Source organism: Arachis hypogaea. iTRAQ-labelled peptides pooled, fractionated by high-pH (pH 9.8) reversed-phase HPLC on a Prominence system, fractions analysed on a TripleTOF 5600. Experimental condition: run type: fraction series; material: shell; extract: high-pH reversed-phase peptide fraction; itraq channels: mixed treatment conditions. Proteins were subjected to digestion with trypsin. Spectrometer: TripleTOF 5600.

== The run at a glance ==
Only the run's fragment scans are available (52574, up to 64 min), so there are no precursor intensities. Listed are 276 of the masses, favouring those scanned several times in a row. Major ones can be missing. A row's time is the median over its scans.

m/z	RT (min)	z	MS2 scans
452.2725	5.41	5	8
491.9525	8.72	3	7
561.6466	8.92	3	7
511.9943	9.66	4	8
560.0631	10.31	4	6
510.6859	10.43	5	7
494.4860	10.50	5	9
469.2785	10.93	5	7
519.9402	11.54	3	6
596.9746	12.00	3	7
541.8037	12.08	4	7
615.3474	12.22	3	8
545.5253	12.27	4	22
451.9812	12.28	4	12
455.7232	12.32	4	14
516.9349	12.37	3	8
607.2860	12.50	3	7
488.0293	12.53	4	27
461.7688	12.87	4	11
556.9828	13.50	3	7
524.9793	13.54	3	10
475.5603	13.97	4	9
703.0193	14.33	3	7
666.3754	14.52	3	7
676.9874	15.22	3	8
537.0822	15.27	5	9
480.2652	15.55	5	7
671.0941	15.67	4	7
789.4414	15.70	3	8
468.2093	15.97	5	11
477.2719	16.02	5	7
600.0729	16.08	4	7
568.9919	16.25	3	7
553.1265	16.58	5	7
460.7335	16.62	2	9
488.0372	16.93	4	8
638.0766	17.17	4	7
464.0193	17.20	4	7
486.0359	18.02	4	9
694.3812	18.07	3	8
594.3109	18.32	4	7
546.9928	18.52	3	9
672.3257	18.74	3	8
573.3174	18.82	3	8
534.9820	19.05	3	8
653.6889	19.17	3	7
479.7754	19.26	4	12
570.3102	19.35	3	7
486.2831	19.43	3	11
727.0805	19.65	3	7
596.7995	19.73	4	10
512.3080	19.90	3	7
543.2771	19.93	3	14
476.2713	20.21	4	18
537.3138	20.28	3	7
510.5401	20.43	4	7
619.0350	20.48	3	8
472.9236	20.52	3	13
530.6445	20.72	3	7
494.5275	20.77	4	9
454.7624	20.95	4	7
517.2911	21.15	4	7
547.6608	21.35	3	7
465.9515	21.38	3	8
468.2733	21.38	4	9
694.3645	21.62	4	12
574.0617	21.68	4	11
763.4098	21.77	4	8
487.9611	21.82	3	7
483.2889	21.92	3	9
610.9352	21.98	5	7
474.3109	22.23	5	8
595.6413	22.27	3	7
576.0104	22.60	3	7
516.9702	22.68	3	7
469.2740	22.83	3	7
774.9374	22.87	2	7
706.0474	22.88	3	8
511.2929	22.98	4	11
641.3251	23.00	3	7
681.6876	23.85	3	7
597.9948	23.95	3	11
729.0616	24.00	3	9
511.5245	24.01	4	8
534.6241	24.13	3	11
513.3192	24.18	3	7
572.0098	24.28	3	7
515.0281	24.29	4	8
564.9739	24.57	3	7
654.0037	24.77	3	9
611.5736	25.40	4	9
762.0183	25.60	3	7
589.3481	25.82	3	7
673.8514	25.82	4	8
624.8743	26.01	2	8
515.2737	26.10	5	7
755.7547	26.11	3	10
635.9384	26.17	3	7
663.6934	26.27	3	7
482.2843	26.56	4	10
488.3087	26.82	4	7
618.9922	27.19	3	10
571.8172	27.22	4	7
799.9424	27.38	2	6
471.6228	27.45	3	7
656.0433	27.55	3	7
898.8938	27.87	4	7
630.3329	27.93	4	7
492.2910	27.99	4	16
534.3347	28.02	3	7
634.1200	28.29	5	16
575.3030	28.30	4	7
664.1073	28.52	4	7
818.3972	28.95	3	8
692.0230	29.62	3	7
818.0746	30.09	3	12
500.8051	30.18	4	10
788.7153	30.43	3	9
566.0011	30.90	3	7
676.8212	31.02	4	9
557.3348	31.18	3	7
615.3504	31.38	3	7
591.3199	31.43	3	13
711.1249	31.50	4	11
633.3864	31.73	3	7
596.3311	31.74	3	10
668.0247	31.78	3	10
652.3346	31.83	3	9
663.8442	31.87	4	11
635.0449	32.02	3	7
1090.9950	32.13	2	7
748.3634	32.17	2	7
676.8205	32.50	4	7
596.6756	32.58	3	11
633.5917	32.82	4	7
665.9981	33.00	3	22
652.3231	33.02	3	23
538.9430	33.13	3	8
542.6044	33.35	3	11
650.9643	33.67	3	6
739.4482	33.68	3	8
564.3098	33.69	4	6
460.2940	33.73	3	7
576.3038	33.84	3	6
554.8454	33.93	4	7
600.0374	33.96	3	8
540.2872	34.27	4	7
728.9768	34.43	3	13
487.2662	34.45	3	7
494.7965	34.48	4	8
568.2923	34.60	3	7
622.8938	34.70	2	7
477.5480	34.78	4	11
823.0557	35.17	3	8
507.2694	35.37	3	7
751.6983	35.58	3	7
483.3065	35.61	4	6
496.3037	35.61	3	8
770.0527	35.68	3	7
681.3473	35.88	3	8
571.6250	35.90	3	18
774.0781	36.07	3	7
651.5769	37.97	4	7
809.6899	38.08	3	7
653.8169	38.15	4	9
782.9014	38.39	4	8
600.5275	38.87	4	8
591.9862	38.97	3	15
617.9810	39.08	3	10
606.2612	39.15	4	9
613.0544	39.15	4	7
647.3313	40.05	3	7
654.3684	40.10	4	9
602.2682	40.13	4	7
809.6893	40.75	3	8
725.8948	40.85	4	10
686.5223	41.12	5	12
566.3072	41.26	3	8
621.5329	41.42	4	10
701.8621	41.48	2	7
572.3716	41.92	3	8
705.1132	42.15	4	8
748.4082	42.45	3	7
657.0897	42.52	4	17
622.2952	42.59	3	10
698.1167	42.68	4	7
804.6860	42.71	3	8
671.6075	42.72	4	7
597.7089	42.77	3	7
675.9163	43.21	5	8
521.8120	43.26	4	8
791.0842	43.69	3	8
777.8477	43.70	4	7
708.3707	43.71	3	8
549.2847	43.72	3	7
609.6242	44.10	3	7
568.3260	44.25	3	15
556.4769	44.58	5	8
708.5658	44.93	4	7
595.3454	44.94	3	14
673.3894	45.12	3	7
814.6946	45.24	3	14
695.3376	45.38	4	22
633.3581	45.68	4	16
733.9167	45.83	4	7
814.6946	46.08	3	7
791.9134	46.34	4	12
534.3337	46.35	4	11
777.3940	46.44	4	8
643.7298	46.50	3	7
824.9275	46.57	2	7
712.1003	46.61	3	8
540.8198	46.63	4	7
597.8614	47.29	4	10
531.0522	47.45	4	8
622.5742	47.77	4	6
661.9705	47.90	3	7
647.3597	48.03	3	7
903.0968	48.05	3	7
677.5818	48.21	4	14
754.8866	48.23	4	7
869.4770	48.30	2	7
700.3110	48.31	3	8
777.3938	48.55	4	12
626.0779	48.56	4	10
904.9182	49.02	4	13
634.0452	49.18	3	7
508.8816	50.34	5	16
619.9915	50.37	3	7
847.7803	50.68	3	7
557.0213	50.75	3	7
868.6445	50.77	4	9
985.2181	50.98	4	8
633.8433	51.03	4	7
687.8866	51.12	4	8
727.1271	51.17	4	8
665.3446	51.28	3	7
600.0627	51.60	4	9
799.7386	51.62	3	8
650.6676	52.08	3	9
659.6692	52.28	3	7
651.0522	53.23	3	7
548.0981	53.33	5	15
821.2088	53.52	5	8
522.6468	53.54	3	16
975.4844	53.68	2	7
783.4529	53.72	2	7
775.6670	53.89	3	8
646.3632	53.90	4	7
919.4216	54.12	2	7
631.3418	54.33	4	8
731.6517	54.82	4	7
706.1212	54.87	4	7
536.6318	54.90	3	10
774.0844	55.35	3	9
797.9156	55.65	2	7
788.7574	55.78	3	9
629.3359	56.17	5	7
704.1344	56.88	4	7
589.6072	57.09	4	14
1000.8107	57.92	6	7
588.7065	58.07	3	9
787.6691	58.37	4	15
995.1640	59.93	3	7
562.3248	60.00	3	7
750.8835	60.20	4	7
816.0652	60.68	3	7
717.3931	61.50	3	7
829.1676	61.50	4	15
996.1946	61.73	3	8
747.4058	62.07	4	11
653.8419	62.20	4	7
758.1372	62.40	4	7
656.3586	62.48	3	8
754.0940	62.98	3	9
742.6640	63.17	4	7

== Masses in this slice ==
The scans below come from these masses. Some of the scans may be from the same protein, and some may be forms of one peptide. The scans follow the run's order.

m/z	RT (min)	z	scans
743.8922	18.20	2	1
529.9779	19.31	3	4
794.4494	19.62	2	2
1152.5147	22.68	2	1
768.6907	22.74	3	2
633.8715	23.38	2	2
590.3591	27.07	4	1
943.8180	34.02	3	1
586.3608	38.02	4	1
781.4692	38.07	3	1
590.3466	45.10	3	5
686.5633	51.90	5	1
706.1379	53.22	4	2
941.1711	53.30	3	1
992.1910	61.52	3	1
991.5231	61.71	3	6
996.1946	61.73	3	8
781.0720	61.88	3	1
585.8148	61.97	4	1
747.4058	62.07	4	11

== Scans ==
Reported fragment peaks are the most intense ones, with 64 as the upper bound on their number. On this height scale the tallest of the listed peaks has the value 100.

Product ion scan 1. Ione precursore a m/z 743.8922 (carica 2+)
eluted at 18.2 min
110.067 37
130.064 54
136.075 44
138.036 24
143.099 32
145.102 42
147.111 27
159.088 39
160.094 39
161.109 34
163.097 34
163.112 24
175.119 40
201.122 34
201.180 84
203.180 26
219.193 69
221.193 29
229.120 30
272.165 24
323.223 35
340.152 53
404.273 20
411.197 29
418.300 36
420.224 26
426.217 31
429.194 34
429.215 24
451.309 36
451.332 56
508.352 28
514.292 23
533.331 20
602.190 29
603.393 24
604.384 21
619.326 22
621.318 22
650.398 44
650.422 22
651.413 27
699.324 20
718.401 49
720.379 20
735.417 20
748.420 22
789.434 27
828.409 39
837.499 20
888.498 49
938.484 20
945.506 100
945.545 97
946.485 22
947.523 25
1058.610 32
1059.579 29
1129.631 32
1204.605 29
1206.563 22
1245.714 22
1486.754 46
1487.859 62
Sequence: EVEAIGGIVQASASR
How sure: 0.99
From: Complex III subunit II (Ahy_B03g066122, A0A445A372)
Identified fragments: 945.506 -> y_10, 340.152 -> b_3-H2O, 888.498 -> y_9, 718.401 -> y_7, 175.119 -> y_1, 429.194 -> b_4, 201.122 -> a_2, 1129.631 -> y_12, 1058.610 -> y_11, 229.120 -> b_2, 411.197 -> b_4-H2O, 420.224 -> y_4, 621.318 -> y_13-NH3++, 619.326 -> y_6

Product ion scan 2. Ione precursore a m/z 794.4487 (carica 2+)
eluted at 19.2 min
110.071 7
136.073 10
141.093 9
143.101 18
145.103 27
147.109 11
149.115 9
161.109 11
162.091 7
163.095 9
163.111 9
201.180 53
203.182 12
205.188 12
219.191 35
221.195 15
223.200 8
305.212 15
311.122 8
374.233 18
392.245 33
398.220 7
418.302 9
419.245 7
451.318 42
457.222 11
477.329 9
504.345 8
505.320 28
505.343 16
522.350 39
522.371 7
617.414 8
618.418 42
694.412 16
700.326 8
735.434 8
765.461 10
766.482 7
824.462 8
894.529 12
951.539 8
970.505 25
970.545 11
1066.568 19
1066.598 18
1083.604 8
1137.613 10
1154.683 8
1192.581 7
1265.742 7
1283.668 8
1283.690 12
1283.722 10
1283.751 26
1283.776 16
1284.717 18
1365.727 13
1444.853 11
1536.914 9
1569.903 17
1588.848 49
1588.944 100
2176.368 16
Sequence: [iTRAQ8plex]-SLIFQ[Deamidated]GDAK[iTRAQ8plex]
How sure: 0.98
From: Agglutinin (Ahy_B09g099017, A0A444XSM6)
Identified fragments: 451.318 -> y_1, 618.418 -> b_3, 522.350 -> y_2, 392.245 -> b_1, 505.320 -> b_2, 970.505 -> y_6, 1066.568 -> b_7, 694.412 -> y_4, 305.212 -> cleaved tag, 894.529 -> b_5, 1137.613 -> b_8, 477.329 -> a_2, 951.539 -> b_6, 1083.604 -> y_7, 504.345 -> y_2-H2O

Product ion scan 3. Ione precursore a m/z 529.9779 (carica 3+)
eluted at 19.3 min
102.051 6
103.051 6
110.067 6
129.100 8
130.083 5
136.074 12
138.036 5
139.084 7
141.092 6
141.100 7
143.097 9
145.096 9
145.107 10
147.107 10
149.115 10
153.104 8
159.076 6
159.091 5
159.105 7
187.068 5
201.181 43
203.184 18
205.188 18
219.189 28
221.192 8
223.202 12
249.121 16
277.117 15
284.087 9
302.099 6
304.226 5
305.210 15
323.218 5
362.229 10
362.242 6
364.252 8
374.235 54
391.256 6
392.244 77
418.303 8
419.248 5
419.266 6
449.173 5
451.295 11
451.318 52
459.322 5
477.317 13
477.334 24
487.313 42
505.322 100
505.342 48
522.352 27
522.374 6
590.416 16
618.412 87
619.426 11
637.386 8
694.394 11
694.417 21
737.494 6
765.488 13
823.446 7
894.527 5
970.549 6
Same neutral mass as scan 2, in a different charge state and at about the same time. The peaks in common include scan 2's b_1, b_2, b_3, b_5, y_1 and y_2.
Sequence: [iTRAQ8plex]-SLIFQ[Deamidated]GDAK[iTRAQ8plex]
How sure: 0.75
Other candidates: [iTRAQ8plex]-SLIFQGDAK[iTRAQ8plex] as its M+1 isotope (prob. 0.25)
A deamidated peptide is hard to tell from a heavier isotope of the unmodified one.
From: Agglutinin (Ahy_B09g099017, A0A444XSM6)
Identified fragments (top candidate): 505.322 -> b_2, 618.412 -> b_3, 392.244 -> b_1, 451.318 -> y_1, 487.313 -> b_2-H2O, 522.352 -> y_2, 477.334 -> a_2, 590.416 -> a_3, 249.121 -> internal-FQ[Deamidated]-CO, 277.117 -> internal-FQ[Deamidated], 765.488 -> b_4, 694.394 -> y_4, 364.252 -> a_1, 637.386 -> y_3, 823.446 -> y_5, 302.099 -> internal-Q[Deamidated]GD, 894.527 -> b_5

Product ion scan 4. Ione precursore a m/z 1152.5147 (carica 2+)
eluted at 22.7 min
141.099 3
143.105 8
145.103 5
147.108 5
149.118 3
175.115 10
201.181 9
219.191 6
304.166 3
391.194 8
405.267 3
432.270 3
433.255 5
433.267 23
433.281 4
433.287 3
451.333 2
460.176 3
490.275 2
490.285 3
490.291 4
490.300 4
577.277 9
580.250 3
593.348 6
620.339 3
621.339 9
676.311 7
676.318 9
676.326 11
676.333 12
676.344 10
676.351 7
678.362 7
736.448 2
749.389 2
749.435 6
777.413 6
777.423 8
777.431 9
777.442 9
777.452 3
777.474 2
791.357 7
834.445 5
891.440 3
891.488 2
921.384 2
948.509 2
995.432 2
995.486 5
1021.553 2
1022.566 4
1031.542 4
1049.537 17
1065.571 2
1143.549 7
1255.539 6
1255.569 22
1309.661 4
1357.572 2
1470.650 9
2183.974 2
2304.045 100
Sequence: [iTRAQ8plex]-QGMGVGGGTPYGFDVGESER
How sure: 0.99
From: peptidylprolyl isomerase (Ahy_A02g005561, A0A445E752)
Identified fragments: 433.267 -> b_1, 1255.569 -> y_11, 1049.537 -> b_9, 676.326 -> y_6, 621.339 -> b_3, 1470.650 -> y_14, 777.423 -> b_5, 391.194 -> y_3, 1143.549 -> precursor-H2O++, 678.362 -> b_4, 791.357 -> y_7, 593.348 -> a_3, 834.445 -> b_6, 1309.661 -> b_11, 1031.542 -> b_9-H2O, 490.291 -> b_2, 304.166 -> y_2, 995.432 -> y_9, 921.384 -> y_8-NH3

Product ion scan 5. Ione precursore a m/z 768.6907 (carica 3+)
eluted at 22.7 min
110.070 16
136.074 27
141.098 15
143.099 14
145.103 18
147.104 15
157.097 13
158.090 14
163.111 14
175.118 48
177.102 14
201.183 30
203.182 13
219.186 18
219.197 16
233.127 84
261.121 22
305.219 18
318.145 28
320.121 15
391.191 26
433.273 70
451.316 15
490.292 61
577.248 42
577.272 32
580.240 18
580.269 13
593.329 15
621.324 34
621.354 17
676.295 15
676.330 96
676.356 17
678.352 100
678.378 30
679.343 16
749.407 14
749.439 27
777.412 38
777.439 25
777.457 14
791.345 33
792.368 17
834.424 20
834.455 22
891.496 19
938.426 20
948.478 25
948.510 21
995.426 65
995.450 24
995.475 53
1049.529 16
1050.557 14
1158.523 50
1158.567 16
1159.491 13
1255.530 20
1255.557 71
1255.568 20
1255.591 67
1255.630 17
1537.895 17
Same neutral mass as scan 4, at another charge and at about the same time. Shared peaks include that scan's b_5, b_6, b_9, y_3, y_6, y_7, y_9 and y_11.
Sequence: [iTRAQ8plex]-QGMGVGGGTPYGFDVGESER
How sure: 0.99
From: peptidylprolyl isomerase (Ahy_A02g005561, A0A445E752)
Identified fragments: 678.352 -> b_4, 676.330 -> y_6, 233.127 -> internal-PY-CO, 1255.557 -> y_11, 433.273 -> b_1, 490.292 -> b_2, 1158.523 -> y_10, 175.118 -> y_1, 577.248 -> y_5, 777.412 -> b_5, 621.324 -> b_3, 791.345 -> y_7, 318.145 -> internal-PYG, 136.074 -> imm. Y, 391.191 -> y_3, 948.478 -> b_8, 995.450 -> y_9, 261.121 -> internal-PY, 834.455 -> b_6, 938.426 -> y_8, 580.240 -> internal-PYGFD, 1049.529 -> b_9, 593.329 -> a_3, 320.121 -> internal-GFD, 158.090 -> y_1-NH3, 157.097 -> internal-GV

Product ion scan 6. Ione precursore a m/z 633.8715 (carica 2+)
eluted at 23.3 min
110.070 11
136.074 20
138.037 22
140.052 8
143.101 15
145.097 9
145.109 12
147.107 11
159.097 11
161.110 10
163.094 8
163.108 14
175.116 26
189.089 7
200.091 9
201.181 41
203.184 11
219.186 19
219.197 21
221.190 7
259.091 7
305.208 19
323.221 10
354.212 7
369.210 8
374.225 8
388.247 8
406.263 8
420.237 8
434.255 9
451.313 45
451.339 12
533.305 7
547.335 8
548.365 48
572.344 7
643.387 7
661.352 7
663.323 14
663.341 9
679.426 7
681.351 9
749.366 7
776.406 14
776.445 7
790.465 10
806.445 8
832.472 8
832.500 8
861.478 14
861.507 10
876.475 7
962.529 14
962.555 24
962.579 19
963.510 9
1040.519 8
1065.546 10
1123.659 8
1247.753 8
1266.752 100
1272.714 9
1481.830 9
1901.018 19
Sequence: [iTRAQ8plex]-TAFANLGLR
How sure: 0.90
From: Cationic peroxidase 2 (PNC2, P22196)
Identified fragments: 1266.752 -> precursor, 175.116 -> y_1, 962.529 -> b_7-NH3, 861.507 -> y_8, 790.465 -> y_7, 406.263 -> b_1, 572.344 -> y_5, 643.387 -> y_6

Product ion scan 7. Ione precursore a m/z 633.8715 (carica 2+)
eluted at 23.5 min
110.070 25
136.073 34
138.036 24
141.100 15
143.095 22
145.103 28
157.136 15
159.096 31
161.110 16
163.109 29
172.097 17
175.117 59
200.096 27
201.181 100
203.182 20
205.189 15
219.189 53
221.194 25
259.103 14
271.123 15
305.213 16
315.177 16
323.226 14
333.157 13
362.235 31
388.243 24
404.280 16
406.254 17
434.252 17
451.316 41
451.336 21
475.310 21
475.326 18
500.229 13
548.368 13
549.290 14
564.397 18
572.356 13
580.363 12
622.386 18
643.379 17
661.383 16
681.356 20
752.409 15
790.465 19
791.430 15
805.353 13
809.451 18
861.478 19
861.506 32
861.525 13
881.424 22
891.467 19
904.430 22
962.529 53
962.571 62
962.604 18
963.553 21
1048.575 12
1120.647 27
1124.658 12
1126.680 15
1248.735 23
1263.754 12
The same precursor as scan 6 and at about the same time. The peaks in common include scan 6's b_1, y_1, y_5, y_6, y_7 and y_8.
Sequence: [iTRAQ8plex]-TAFANLGLR
How sure: 0.99
From: Cationic peroxidase 2 (PNC2, P22196)
Identified fragments: 175.117 -> y_1, 962.529 -> b_7-NH3, 861.506 -> y_8, 790.465 -> y_7, 809.451 -> b_5, 643.379 -> y_6, 406.254 -> b_1, 305.213 -> cleaved tag, 791.430 -> b_5-H2O, 572.356 -> y_5

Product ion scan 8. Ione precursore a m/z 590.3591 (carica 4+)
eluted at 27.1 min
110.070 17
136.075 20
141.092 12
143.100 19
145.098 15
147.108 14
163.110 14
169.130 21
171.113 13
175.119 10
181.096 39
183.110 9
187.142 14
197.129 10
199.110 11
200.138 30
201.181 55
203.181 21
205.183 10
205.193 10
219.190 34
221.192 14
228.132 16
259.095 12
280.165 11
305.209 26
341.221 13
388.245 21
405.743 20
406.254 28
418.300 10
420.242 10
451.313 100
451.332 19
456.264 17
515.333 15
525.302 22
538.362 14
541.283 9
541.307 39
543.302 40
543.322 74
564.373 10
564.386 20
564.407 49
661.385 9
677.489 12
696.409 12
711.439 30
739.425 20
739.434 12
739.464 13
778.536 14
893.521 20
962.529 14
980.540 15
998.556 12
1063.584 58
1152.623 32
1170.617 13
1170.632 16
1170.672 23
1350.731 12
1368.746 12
Sequence: [iTRAQ8plex]-THPVATSTAPTVLTLLK[iTRAQ8plex]
How sure: 0.99
From: Amidase (Ahy_B09g096594, A0A444XLJ1)
Identified fragments: 451.313 -> y_1, 543.322 -> b_2, 564.407 -> y_2, 541.307 -> b_8-H2O++, 1152.623 -> b_9-H2O, 406.254 -> b_1, 525.302 -> b_2-H2O, 893.521 -> b_6-H2O, 405.743 -> b_5++, 110.070 -> imm. H, 456.264 -> b_6++, 1170.632 -> b_9, 980.540 -> b_7-H2O, 515.333 -> a_2, 778.536 -> y_4, 998.556 -> b_7, 739.434 -> b_4, 677.489 -> y_3, 1350.731 -> b_11-H2O, 1368.746 -> b_11

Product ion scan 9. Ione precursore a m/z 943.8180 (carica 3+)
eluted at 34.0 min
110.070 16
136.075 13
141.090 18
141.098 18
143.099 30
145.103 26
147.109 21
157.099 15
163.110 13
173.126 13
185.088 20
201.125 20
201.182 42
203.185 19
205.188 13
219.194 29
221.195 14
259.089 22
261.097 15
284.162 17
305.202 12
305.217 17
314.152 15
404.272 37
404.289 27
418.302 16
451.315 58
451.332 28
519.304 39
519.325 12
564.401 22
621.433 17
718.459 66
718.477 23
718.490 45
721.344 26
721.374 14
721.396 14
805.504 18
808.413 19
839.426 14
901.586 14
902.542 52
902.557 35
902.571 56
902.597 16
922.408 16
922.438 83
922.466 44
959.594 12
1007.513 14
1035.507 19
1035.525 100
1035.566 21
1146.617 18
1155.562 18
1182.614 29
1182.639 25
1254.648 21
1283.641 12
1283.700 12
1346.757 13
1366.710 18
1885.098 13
Sequence: [iTRAQ8plex]-VDSN[Deamidated]SNLFTTVTVDEPSPGLK[iTRAQ8plex]
How sure: 0.95
From: Mitochondrial outer membrane protein porin (Ahy_A05g025777, A0A445D9G4)
Identified fragments: 1035.525 -> b_7, 922.438 -> b_6, 451.315 -> y_1, 519.304 -> b_2, 902.557 -> y_6, 1182.614 -> b_8, 404.289 -> b_1, 718.477 -> y_4, 564.401 -> y_2, 808.413 -> b_5, 805.504 -> y_5, 1146.617 -> y_8, 621.433 -> y_3, 721.374 -> b_4, 1346.757 -> y_10, 1283.641 -> b_9

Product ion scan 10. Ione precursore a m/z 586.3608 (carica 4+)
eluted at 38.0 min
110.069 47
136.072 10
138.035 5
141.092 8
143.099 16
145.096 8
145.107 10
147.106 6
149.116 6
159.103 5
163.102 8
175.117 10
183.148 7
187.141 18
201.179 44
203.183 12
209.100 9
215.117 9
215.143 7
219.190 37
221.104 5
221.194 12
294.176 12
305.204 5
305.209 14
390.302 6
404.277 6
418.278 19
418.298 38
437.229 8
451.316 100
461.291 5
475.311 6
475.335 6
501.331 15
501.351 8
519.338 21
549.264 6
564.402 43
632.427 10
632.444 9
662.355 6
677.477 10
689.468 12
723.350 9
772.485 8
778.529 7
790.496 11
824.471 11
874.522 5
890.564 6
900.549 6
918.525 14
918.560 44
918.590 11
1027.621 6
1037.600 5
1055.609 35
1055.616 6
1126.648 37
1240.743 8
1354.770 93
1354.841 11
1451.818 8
Sequence: [iTRAQ8plex]-LTIGTQHALDPLTLIK[iTRAQ8plex]
How sure: 0.99
From: Mitochondrial outer membrane protein porin (Ahy_A05g025777, A0A445D9G4)
Identified fragments: 451.316 -> y_1, 1354.770 -> b_10, 110.069 -> imm. H, 918.560 -> b_6, 564.402 -> y_2, 418.298 -> b_1, 1126.648 -> b_8, 519.338 -> b_2, 501.331 -> b_2-H2O, 305.209 -> cleaved tag, 824.471 -> b_13-H2O++, 790.496 -> b_5, 677.477 -> y_3, 632.427 -> b_3, 772.485 -> b_5-H2O, 1451.818 -> b_11, 778.529 -> y_4, 890.564 -> a_6, 900.549 -> b_6-H2O, 1027.621 -> a_7, 390.302 -> a_1, 1055.616 -> b_7, 1037.600 -> b_7-H2O

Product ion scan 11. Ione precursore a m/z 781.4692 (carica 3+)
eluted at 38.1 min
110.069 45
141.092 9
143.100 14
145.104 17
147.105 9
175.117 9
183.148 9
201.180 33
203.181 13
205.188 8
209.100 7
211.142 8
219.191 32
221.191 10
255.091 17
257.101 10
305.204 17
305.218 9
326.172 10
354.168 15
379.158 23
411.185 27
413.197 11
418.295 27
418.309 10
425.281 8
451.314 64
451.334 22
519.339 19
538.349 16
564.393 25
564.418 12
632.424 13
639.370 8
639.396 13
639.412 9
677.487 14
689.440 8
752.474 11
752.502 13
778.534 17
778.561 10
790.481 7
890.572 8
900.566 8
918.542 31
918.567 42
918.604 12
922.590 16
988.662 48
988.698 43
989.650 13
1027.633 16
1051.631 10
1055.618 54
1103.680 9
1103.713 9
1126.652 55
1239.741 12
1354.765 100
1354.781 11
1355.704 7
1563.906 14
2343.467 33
Same neutral mass as scan 10, at another charge and at about the same time. Shared peaks include scan 10's b_6, b_7, b_8, b_10, y_1, y_2, y_3 and y_4.
Sequence: [iTRAQ8plex]-LTIGTQHALDPLTLIK[iTRAQ8plex]
How sure: 0.99
From: Mitochondrial outer membrane protein porin (Ahy_A05g025777, A0A445D9G4)
Identified fragments: 1354.765 -> b_10, 451.314 -> y_1, 1126.652 -> b_8, 1055.618 -> b_7, 988.662 -> y_6, 110.069 -> imm. H, 918.567 -> b_6, 418.295 -> b_1, 564.393 -> y_2, 519.339 -> b_2, 778.534 -> y_4, 677.487 -> y_3, 632.424 -> b_3, 1239.741 -> b_9, 326.172 -> internal-LDP, 1103.713 -> y_7, 689.440 -> b_4

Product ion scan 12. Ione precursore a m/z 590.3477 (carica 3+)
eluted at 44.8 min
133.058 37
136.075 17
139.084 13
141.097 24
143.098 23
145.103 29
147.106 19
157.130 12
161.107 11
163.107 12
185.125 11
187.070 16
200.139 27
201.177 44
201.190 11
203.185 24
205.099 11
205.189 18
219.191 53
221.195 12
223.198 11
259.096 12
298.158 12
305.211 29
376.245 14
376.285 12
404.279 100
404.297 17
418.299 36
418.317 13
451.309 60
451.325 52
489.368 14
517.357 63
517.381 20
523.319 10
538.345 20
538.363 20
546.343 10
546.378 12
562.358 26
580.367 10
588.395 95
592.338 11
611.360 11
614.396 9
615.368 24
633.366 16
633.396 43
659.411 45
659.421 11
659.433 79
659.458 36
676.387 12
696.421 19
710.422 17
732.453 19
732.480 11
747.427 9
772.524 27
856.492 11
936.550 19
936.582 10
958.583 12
Sequence: [iTRAQ8plex]-VLAALADTMQK[iTRAQ8plex]
How sure: 0.99
From: glutamate-1-semialdehyde 2,1-aminomutase (Ahy_A06g026186, A0A445CJQ6)
Identified fragments: 404.279 -> b_1, 588.395 -> b_3, 659.433 -> b_4, 517.357 -> b_2, 451.325 -> y_1, 305.211 -> cleaved tag, 772.524 -> b_5, 562.358 -> y_2-NH3, 710.422 -> y_3, 489.368 -> a_2, 376.285 -> a_1, 958.583 -> b_7

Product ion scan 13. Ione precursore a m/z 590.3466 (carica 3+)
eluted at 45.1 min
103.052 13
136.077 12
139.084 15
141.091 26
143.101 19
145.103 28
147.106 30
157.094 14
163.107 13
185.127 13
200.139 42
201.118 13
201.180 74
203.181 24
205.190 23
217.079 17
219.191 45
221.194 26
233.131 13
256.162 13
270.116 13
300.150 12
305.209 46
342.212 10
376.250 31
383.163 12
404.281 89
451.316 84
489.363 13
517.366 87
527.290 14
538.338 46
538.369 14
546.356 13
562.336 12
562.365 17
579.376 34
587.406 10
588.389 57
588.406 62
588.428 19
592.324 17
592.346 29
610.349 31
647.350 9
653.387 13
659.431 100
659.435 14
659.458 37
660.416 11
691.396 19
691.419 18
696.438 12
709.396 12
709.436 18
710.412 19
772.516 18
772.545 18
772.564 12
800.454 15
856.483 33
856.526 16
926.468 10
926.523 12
Same precursor as scan 12 and at about the same time. Shared peaks include that scan's b_1, b_2, b_3, b_4, b_5, y_1 and y_3.
Sequence: [iTRAQ8plex]-VLAALADTMQK[iTRAQ8plex]
How sure: 0.99
From: glutamate-1-semialdehyde 2,1-aminomutase (Ahy_A06g026186, A0A445CJQ6)
Identified fragments: 404.281 -> b_1, 517.366 -> b_2, 451.316 -> y_1, 588.406 -> b_3, 305.209 -> cleaved tag, 579.376 -> y_2, 710.412 -> y_3, 772.516 -> b_5, 659.435 -> b_4, 489.363 -> a_2

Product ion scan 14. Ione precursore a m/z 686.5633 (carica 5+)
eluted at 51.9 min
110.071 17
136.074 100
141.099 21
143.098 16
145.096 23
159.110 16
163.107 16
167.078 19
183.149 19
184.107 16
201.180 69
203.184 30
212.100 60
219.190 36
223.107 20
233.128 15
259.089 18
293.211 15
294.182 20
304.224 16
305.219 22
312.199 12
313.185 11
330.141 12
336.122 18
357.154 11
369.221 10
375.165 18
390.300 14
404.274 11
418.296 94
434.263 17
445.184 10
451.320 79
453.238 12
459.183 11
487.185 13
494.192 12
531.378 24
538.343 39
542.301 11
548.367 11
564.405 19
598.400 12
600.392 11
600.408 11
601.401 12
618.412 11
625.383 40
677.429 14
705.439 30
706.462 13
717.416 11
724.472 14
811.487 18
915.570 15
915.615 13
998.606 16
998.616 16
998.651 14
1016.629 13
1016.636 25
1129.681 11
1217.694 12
Sequence: [iTRAQ8plex]-LISSPLTMASYGDVIYVPNYESVSSK[iTRAQ8plex]
How sure: 0.90
From: Complex III subunit II (Ahy_B03g066122, A0A445A372)
Identified fragments: 136.074 -> imm. Y, 418.296 -> b_1, 451.320 -> y_1, 625.383 -> y_3, 538.343 -> y_2, 705.439 -> b_4, 531.378 -> b_2, 811.487 -> y_5, 375.165 -> internal-PNY, 998.616 -> b_7-H2O, 915.570 -> b_6, 390.300 -> a_1, 1016.629 -> b_7, 618.412 -> b_3, 600.408 -> b_3-H2O, 1129.681 -> b_8-H2O

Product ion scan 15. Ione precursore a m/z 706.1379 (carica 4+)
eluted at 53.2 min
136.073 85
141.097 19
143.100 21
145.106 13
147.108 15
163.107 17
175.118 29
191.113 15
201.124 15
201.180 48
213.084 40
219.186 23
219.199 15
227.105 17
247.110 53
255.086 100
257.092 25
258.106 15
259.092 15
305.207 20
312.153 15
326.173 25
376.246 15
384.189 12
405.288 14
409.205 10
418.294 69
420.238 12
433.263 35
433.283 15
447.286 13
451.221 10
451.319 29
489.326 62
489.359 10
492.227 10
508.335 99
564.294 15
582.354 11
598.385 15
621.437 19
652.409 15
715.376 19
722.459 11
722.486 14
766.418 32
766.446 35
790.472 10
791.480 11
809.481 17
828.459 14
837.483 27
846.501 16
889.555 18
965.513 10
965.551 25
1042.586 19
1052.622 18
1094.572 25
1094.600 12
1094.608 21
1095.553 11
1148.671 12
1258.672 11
Sequence: [iTRAQ8plex]-LAYGGAQEYFGIVPDLTTLGK[iTRAQ8plex]
How sure: 0.99
From: glutamate-1-semialdehyde 2,1-aminomutase (Ahy_A06g026186, A0A445CJQ6)
Identified fragments: 508.335 -> y_2, 136.073 -> imm. Y, 418.294 -> b_1, 489.326 -> b_2, 766.446 -> b_5, 451.319 -> y_1, 837.483 -> b_6, 1094.572 -> b_8, 965.551 -> b_7, 809.481 -> a_6, 312.153 -> internal-VPD, 652.409 -> b_3, 1148.671 -> y_8, 722.459 -> y_4

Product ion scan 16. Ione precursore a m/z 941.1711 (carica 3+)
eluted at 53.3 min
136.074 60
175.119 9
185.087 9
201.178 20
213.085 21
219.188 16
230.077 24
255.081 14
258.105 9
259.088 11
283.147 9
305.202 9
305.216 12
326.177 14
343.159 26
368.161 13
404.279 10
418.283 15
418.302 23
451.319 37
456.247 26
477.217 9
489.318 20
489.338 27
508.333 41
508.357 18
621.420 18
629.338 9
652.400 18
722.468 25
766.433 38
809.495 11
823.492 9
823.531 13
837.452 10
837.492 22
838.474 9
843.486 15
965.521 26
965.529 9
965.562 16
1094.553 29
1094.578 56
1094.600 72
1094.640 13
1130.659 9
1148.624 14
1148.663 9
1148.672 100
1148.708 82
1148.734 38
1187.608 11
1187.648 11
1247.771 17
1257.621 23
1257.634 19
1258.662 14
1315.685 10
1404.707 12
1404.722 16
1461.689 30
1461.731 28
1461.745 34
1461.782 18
Same neutral mass as scan 15, in a different charge state and at about the same time. The peaks in common include that scan's b_3, b_5, b_6, b_8, y_1, y_2, y_4 and y_8.
Sequence: [iTRAQ8plex]-LAYGGAQEYFGIVPDLTTLGK[iTRAQ8plex]
How sure: 0.99
From: glutamate-1-semialdehyde 2,1-aminomutase (Ahy_A06g026186, A0A445CJQ6)
Identified fragments: 1148.672 -> y_8, 136.074 -> imm. Y, 1094.578 -> b_8, 508.333 -> y_2, 766.433 -> b_5, 451.319 -> y_1, 1461.731 -> b_11, 489.338 -> b_2, 722.468 -> y_4, 418.302 -> b_1, 837.492 -> b_6, 1257.634 -> b_9, 621.420 -> y_3, 652.400 -> b_3, 1247.771 -> y_9, 368.161 -> internal-YFG, 823.531 -> y_5, 1404.707 -> b_10, 965.529 -> b_7, 1130.659 -> y_8-H2O

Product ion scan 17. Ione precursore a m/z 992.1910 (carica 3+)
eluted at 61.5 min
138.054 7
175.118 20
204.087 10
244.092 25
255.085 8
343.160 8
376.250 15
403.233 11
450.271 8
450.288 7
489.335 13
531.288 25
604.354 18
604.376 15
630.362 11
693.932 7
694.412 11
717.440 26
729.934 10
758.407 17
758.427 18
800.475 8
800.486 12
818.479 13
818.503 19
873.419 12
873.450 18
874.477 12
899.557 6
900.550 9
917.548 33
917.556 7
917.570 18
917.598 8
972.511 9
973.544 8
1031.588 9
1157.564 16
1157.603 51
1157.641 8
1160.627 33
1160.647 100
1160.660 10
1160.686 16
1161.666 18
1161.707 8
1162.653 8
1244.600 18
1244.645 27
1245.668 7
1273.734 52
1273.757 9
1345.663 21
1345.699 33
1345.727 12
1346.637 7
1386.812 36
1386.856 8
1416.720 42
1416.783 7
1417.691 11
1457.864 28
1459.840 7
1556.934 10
Sequence: [iTRAQ8plex]-AIDITVNELLAVATSGQ[Deamidated]VDQVQLDR as its M+1 isotope
How sure: 0.90
From: a variant or close relative of Complex III subunit II (Ahy_B03g066122, A0A445A372)
Identified fragments: 1160.647 -> b_8, 1273.734 -> b_9, 1386.812 -> b_10, 1457.864 -> b_11, 717.440 -> b_4, 244.092 -> internal-NE, 531.288 -> y_4, 175.118 -> y_1, 818.503 -> b_5, 604.354 -> b_3, 873.450 -> y_7, 758.407 -> y_6, 376.250 -> b_1, 489.335 -> b_2, 800.486 -> b_5-H2O, 1417.691 -> y_13, 630.362 -> y_5, 403.233 -> y_3, 1556.934 -> b_12, 1031.588 -> b_7, 972.511 -> y_8, 343.160 -> internal-VNE, 917.556 -> b_6, 1346.637 -> y_12, 899.557 -> b_6-H2O

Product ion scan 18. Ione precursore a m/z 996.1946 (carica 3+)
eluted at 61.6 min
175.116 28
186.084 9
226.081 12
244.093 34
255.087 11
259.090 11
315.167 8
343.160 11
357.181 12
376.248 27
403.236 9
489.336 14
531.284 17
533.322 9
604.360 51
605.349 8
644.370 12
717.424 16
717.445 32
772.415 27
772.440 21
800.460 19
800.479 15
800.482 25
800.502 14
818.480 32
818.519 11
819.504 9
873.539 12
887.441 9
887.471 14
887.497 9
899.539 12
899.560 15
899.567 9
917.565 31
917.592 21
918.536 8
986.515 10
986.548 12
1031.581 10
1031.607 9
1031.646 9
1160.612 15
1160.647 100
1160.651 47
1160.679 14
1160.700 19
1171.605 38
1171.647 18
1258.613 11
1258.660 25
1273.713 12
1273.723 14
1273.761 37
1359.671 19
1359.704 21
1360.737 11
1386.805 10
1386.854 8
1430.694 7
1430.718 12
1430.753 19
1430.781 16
Sequence: [iTRAQ8plex]-AIDITVNELLAVATSGQVDQIQLDR
How sure: 0.99
From: Complex III subunit II (Ahy_B03g066122, A0A445A372)
Identified fragments: 1160.647 -> b_8, 604.360 -> b_3, 1171.605 -> y_10, 244.093 -> internal-NE, 717.445 -> b_4, 818.480 -> b_5, 917.565 -> b_6, 175.116 -> y_1, 376.248 -> b_1, 800.482 -> b_5-H2O, 1258.660 -> y_11, 772.440 -> y_6, 1359.671 -> y_12, 531.284 -> y_4, 899.560 -> b_6-H2O, 887.471 -> y_7, 1273.723 -> b_9, 489.336 -> b_2, 1430.718 -> y_13, 226.081 -> internal-NE-H2O, 644.370 -> y_5, 343.160 -> internal-VNE, 1386.805 -> b_10, 986.515 -> y_8, 1031.607 -> b_7, 403.236 -> y_3, 315.167 -> internal-TVN

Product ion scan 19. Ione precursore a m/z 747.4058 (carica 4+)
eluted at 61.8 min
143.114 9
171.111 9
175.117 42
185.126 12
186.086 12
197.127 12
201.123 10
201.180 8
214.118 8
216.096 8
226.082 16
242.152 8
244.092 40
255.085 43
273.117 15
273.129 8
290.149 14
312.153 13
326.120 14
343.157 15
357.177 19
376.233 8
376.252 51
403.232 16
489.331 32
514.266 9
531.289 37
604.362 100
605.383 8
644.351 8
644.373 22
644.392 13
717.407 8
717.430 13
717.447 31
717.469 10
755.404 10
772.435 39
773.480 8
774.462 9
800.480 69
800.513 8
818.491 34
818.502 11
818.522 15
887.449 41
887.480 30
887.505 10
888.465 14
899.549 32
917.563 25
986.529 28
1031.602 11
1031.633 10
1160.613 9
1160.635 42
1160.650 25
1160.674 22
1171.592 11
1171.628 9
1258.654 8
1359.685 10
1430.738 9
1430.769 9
The same neutral mass as scan 18, in a different charge state and at about the same time. The peaks in common include that scan's y_4, y_5, y_6, y_8, y_10, y_11, y_12 and y_13.
Sequence: [iTRAQ8plex]-AIDITVNELLAVATSGQVDQIQLDR
How sure: 0.99
From: Complex III subunit II (Ahy_B03g066122, A0A445A372)
Identified fragments: 604.362 -> b_3, 800.480 -> b_5-H2O, 376.252 -> b_1, 175.117 -> y_1, 887.449 -> y_7, 244.092 -> internal-NE, 772.435 -> y_6, 531.289 -> y_4, 818.491 -> b_5, 489.331 -> b_2, 899.549 -> b_6-H2O, 717.447 -> b_4, 986.529 -> y_8, 1160.650 -> b_8, 917.563 -> b_6, 644.373 -> y_5, 357.177 -> internal-NEL, 403.232 -> y_3, 226.082 -> internal-NE-H2O, 273.117 -> y_2-NH3, 290.149 -> y_2, 186.086 -> internal-GQ, 1031.602 -> b_7, 1171.592 -> y_10, 755.404 -> y_6-NH3, 1359.685 -> y_12, 201.123 -> internal-TV, 1430.738 -> y_13, 171.111 -> internal-AV, 514.266 -> y_4-NH3, 214.118 -> internal-VN, 1258.654 -> y_11, 216.096 -> internal-NE-CO, 242.152 -> internal-QI

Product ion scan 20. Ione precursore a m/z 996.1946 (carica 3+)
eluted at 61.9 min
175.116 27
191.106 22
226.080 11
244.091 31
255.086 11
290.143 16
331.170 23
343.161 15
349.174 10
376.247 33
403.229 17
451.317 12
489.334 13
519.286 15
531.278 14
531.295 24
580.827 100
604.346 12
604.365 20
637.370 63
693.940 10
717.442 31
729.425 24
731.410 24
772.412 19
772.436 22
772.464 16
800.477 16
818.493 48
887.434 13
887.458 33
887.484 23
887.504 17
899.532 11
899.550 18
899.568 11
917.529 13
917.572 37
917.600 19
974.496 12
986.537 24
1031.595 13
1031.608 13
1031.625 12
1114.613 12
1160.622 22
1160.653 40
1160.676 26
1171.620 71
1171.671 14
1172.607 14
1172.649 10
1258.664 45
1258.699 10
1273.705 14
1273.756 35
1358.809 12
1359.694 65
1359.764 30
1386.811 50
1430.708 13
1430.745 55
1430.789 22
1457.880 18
Same precursor as scan 18 and at about the same time. Recurring here: that scan's y_3, y_4, y_6, y_7, y_8, y_10, y_12 and y_13.
Sequence: [iTRAQ8plex]-AIDITVNELLAVATSGQVDQIQLDR
How sure: 0.99
From: Complex III subunit II (Ahy_B03g066122, A0A445A372)
Identified fragments: 1171.620 -> y_10, 1359.694 -> y_12, 1386.811 -> b_10, 818.493 -> b_5, 1160.653 -> b_8, 917.572 -> b_6, 887.458 -> y_7, 376.247 -> b_1, 717.442 -> b_4, 175.116 -> y_1, 986.537 -> y_8, 531.295 -> y_4, 772.436 -> y_6, 604.365 -> b_3, 899.550 -> b_6-H2O, 1457.880 -> b_11, 403.229 -> y_3, 800.477 -> b_5-H2O, 290.143 -> y_2, 343.161 -> internal-VNE, 1430.708 -> y_13, 489.334 -> b_2, 1031.608 -> b_7

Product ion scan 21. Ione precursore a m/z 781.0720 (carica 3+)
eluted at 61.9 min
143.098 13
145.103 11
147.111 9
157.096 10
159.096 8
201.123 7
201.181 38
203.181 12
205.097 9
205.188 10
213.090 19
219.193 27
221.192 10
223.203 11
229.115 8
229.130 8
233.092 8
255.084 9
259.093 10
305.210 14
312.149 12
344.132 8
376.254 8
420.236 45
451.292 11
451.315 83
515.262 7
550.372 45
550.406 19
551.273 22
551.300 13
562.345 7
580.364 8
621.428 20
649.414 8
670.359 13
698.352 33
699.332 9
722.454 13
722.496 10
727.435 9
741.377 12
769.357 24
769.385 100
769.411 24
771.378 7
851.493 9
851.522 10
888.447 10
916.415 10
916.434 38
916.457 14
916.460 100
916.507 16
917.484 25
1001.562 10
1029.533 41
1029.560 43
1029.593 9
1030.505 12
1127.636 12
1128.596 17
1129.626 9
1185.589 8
Sequence: [iTRAQ8plex]-DMFAFLVETMETAVK[iTRAQ8plex] as its M+1 isotope
How sure: 0.99
From: Uncharacterized protein (Ahy_B02g059781, A0A445AHB2)
Identified fragments: 769.385 -> b_4, 451.315 -> y_1, 420.236 -> b_1, 1029.533 -> b_6, 698.352 -> b_3, 551.273 -> b_2, 621.428 -> y_3, 1128.596 -> b_7, 305.210 -> cleaved tag, 916.457 -> b_5, 670.359 -> a_3, 851.522 -> y_5

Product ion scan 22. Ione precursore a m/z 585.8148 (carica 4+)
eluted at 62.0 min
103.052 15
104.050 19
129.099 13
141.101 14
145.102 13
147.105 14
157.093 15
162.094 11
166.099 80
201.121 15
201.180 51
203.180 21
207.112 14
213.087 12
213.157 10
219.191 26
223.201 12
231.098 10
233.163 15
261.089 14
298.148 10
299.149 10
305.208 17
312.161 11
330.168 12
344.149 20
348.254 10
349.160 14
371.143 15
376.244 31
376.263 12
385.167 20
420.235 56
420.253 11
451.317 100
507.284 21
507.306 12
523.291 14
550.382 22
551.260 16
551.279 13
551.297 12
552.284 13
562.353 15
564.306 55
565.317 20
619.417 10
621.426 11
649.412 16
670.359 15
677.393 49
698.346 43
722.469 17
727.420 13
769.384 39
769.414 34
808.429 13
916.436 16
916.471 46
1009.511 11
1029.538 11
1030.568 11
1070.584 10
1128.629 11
Sequence: [iTRAQ8plex]-DMFAFLVETMETAVK[iTRAQ8plex]
How sure: 0.99
From: Uncharacterized protein (Ahy_B02g059781, A0A445AHB2)
Identified fragments: 451.317 -> y_1, 420.235 -> b_1, 698.346 -> b_3, 769.384 -> b_4, 550.382 -> y_2, 104.050 -> imm. M, 722.469 -> y_4, 670.359 -> a_3, 523.291 -> a_2, 551.279 -> b_2, 330.168 -> internal-VET, 1029.538 -> b_6, 621.426 -> y_3

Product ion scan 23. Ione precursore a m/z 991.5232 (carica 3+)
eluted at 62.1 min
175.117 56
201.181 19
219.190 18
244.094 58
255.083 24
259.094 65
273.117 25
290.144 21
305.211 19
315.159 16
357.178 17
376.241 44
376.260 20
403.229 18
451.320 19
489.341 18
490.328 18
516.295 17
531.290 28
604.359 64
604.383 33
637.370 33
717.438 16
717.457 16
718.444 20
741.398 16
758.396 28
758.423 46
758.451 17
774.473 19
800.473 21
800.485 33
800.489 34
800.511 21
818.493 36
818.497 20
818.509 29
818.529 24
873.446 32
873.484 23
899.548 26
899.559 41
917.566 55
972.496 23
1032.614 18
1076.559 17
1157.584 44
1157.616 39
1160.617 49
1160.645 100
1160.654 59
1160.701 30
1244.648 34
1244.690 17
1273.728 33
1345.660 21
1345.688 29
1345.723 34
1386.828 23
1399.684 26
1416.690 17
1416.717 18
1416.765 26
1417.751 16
Sequence: [iTRAQ8plex]-AIDITVNELLAVATSGQVDQVQLDR
How sure: 0.99
From: a variant or close relative of Complex III subunit II (Ahy_B03g066122, A0A445A372)
Identified fragments: 1160.645 -> b_8, 604.359 -> b_3, 244.094 -> internal-NE, 175.117 -> y_1, 917.566 -> b_6, 758.423 -> y_6, 1157.584 -> y_10, 818.493 -> b_5, 1244.648 -> y_11, 1273.728 -> b_9, 800.485 -> b_5-H2O, 873.446 -> y_7, 758.396 -> y_14++, 531.290 -> y_4, 899.548 -> b_6-H2O, 1399.684 -> y_13-NH3, 273.117 -> y_2-NH3, 972.496 -> y_8, 1386.828 -> b_10, 290.144 -> y_2, 1345.660 -> y_12, 305.211 -> cleaved tag, 403.229 -> y_3, 489.341 -> b_2, 1416.717 -> y_13, 357.178 -> internal-NEL, 717.438 -> b_4, 741.398 -> y_6-NH3

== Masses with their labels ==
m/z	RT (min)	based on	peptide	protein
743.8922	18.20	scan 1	EVEAIGGIVQASASR	Complex III subunit II (A0A445A372)
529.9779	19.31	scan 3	[iTRAQ8plex]-SLIFQ[Deamidated]GDAK[iTRAQ8plex] (uncertain)	Agglutinin (A0A444XSM6)
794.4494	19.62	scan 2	[iTRAQ8plex]-SLIFQ[Deamidated]GDAK[iTRAQ8plex]	Agglutinin (A0A444XSM6)
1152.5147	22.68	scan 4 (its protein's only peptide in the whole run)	[iTRAQ8plex]-QGMGVGGGTPYGFDVGESER	peptidylprolyl isomerase (A0A445E752) (rests on one peptide)
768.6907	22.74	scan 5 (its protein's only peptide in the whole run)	[iTRAQ8plex]-QGMGVGGGTPYGFDVGESER	peptidylprolyl isomerase (A0A445E752) (rests on one peptide)
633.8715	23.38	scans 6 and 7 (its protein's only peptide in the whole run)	[iTRAQ8plex]-TAFANLGLR	PNC2 (rests on one peptide)
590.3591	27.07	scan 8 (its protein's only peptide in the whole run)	[iTRAQ8plex]-THPVATSTAPTVLTLLK[iTRAQ8plex]	Amidase (A0A444XLJ1) (rests on one peptide)
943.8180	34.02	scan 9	[iTRAQ8plex]-VDSN[Deamidated]SNLFTTVTVDEPSPGLK[iTRAQ8plex]	Mitochondrial outer membrane protein porin (A0A445D9G4)
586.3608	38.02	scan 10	[iTRAQ8plex]-LTIGTQHALDPLTLIK[iTRAQ8plex]	Mitochondrial outer membrane protein porin (A0A445D9G4)
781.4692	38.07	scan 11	[iTRAQ8plex]-LTIGTQHALDPLTLIK[iTRAQ8plex]	Mitochondrial outer membrane protein porin (A0A445D9G4)
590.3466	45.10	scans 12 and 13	[iTRAQ8plex]-VLAALADTMQK[iTRAQ8plex]	glutamate-1-semialdehyde 2,1-aminomutase (A0A445CJQ6)
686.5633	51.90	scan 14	[iTRAQ8plex]-LISSPLTMASYGDVIYVPNYESVSSK[iTRAQ8plex]	Complex III subunit II (A0A445A372)
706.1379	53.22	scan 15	[iTRAQ8plex]-LAYGGAQEYFGIVPDLTTLGK[iTRAQ8plex]	glutamate-1-semialdehyde 2,1-aminomutase (A0A445CJQ6)
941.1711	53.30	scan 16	[iTRAQ8plex]-LAYGGAQEYFGIVPDLTTLGK[iTRAQ8plex]	glutamate-1-semialdehyde 2,1-aminomutase (A0A445CJQ6)
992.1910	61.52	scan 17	[iTRAQ8plex]-AIDITVNELLAVATSGQ[Deamidated]VDQVQLDR as its M+1 isotope	a variant or close relative of Complex III subunit II (A0A445A372)
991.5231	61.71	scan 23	[iTRAQ8plex]-AIDITVNELLAVATSGQVDQVQLDR	a variant or close relative of Complex III subunit II (A0A445A372)
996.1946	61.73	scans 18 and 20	[iTRAQ8plex]-AIDITVNELLAVATSGQVDQIQLDR	Complex III subunit II (A0A445A372)
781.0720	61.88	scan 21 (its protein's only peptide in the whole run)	[iTRAQ8plex]-DMFAFLVETMETAVK[iTRAQ8plex] as its M+1 isotope	Uncharacterized protein (A0A445AHB2) (rests on one peptide)
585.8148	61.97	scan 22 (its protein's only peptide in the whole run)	[iTRAQ8plex]-DMFAFLVETMETAVK[iTRAQ8plex]	Uncharacterized protein (A0A445AHB2) (rests on one peptide)
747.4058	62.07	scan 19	[iTRAQ8plex]-AIDITVNELLAVATSGQVDQIQLDR	Complex III subunit II (A0A445A372)

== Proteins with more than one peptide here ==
- Scans 1, 14, 17, 18, 19, 20 and 23: 4 peptides of Complex III subunit II (Ahy_B03g066122, A0A445A372) or of its close relatives.
- Scans 9, 10 and 11: 2 peptides of Mitochondrial outer membrane protein porin (Ahy_A05g025777, A0A445D9G4). These scans cover residues 71-91 and 213-228 of its 276 residues.
- Scans 12, 13, 15 and 16: 2 peptides of glutamate-1-semialdehyde 2,1-aminomutase (Ahy_A06g026186, A0A445CJQ6). These scans cover residues 120-130 and 294-314 of its 474 residues.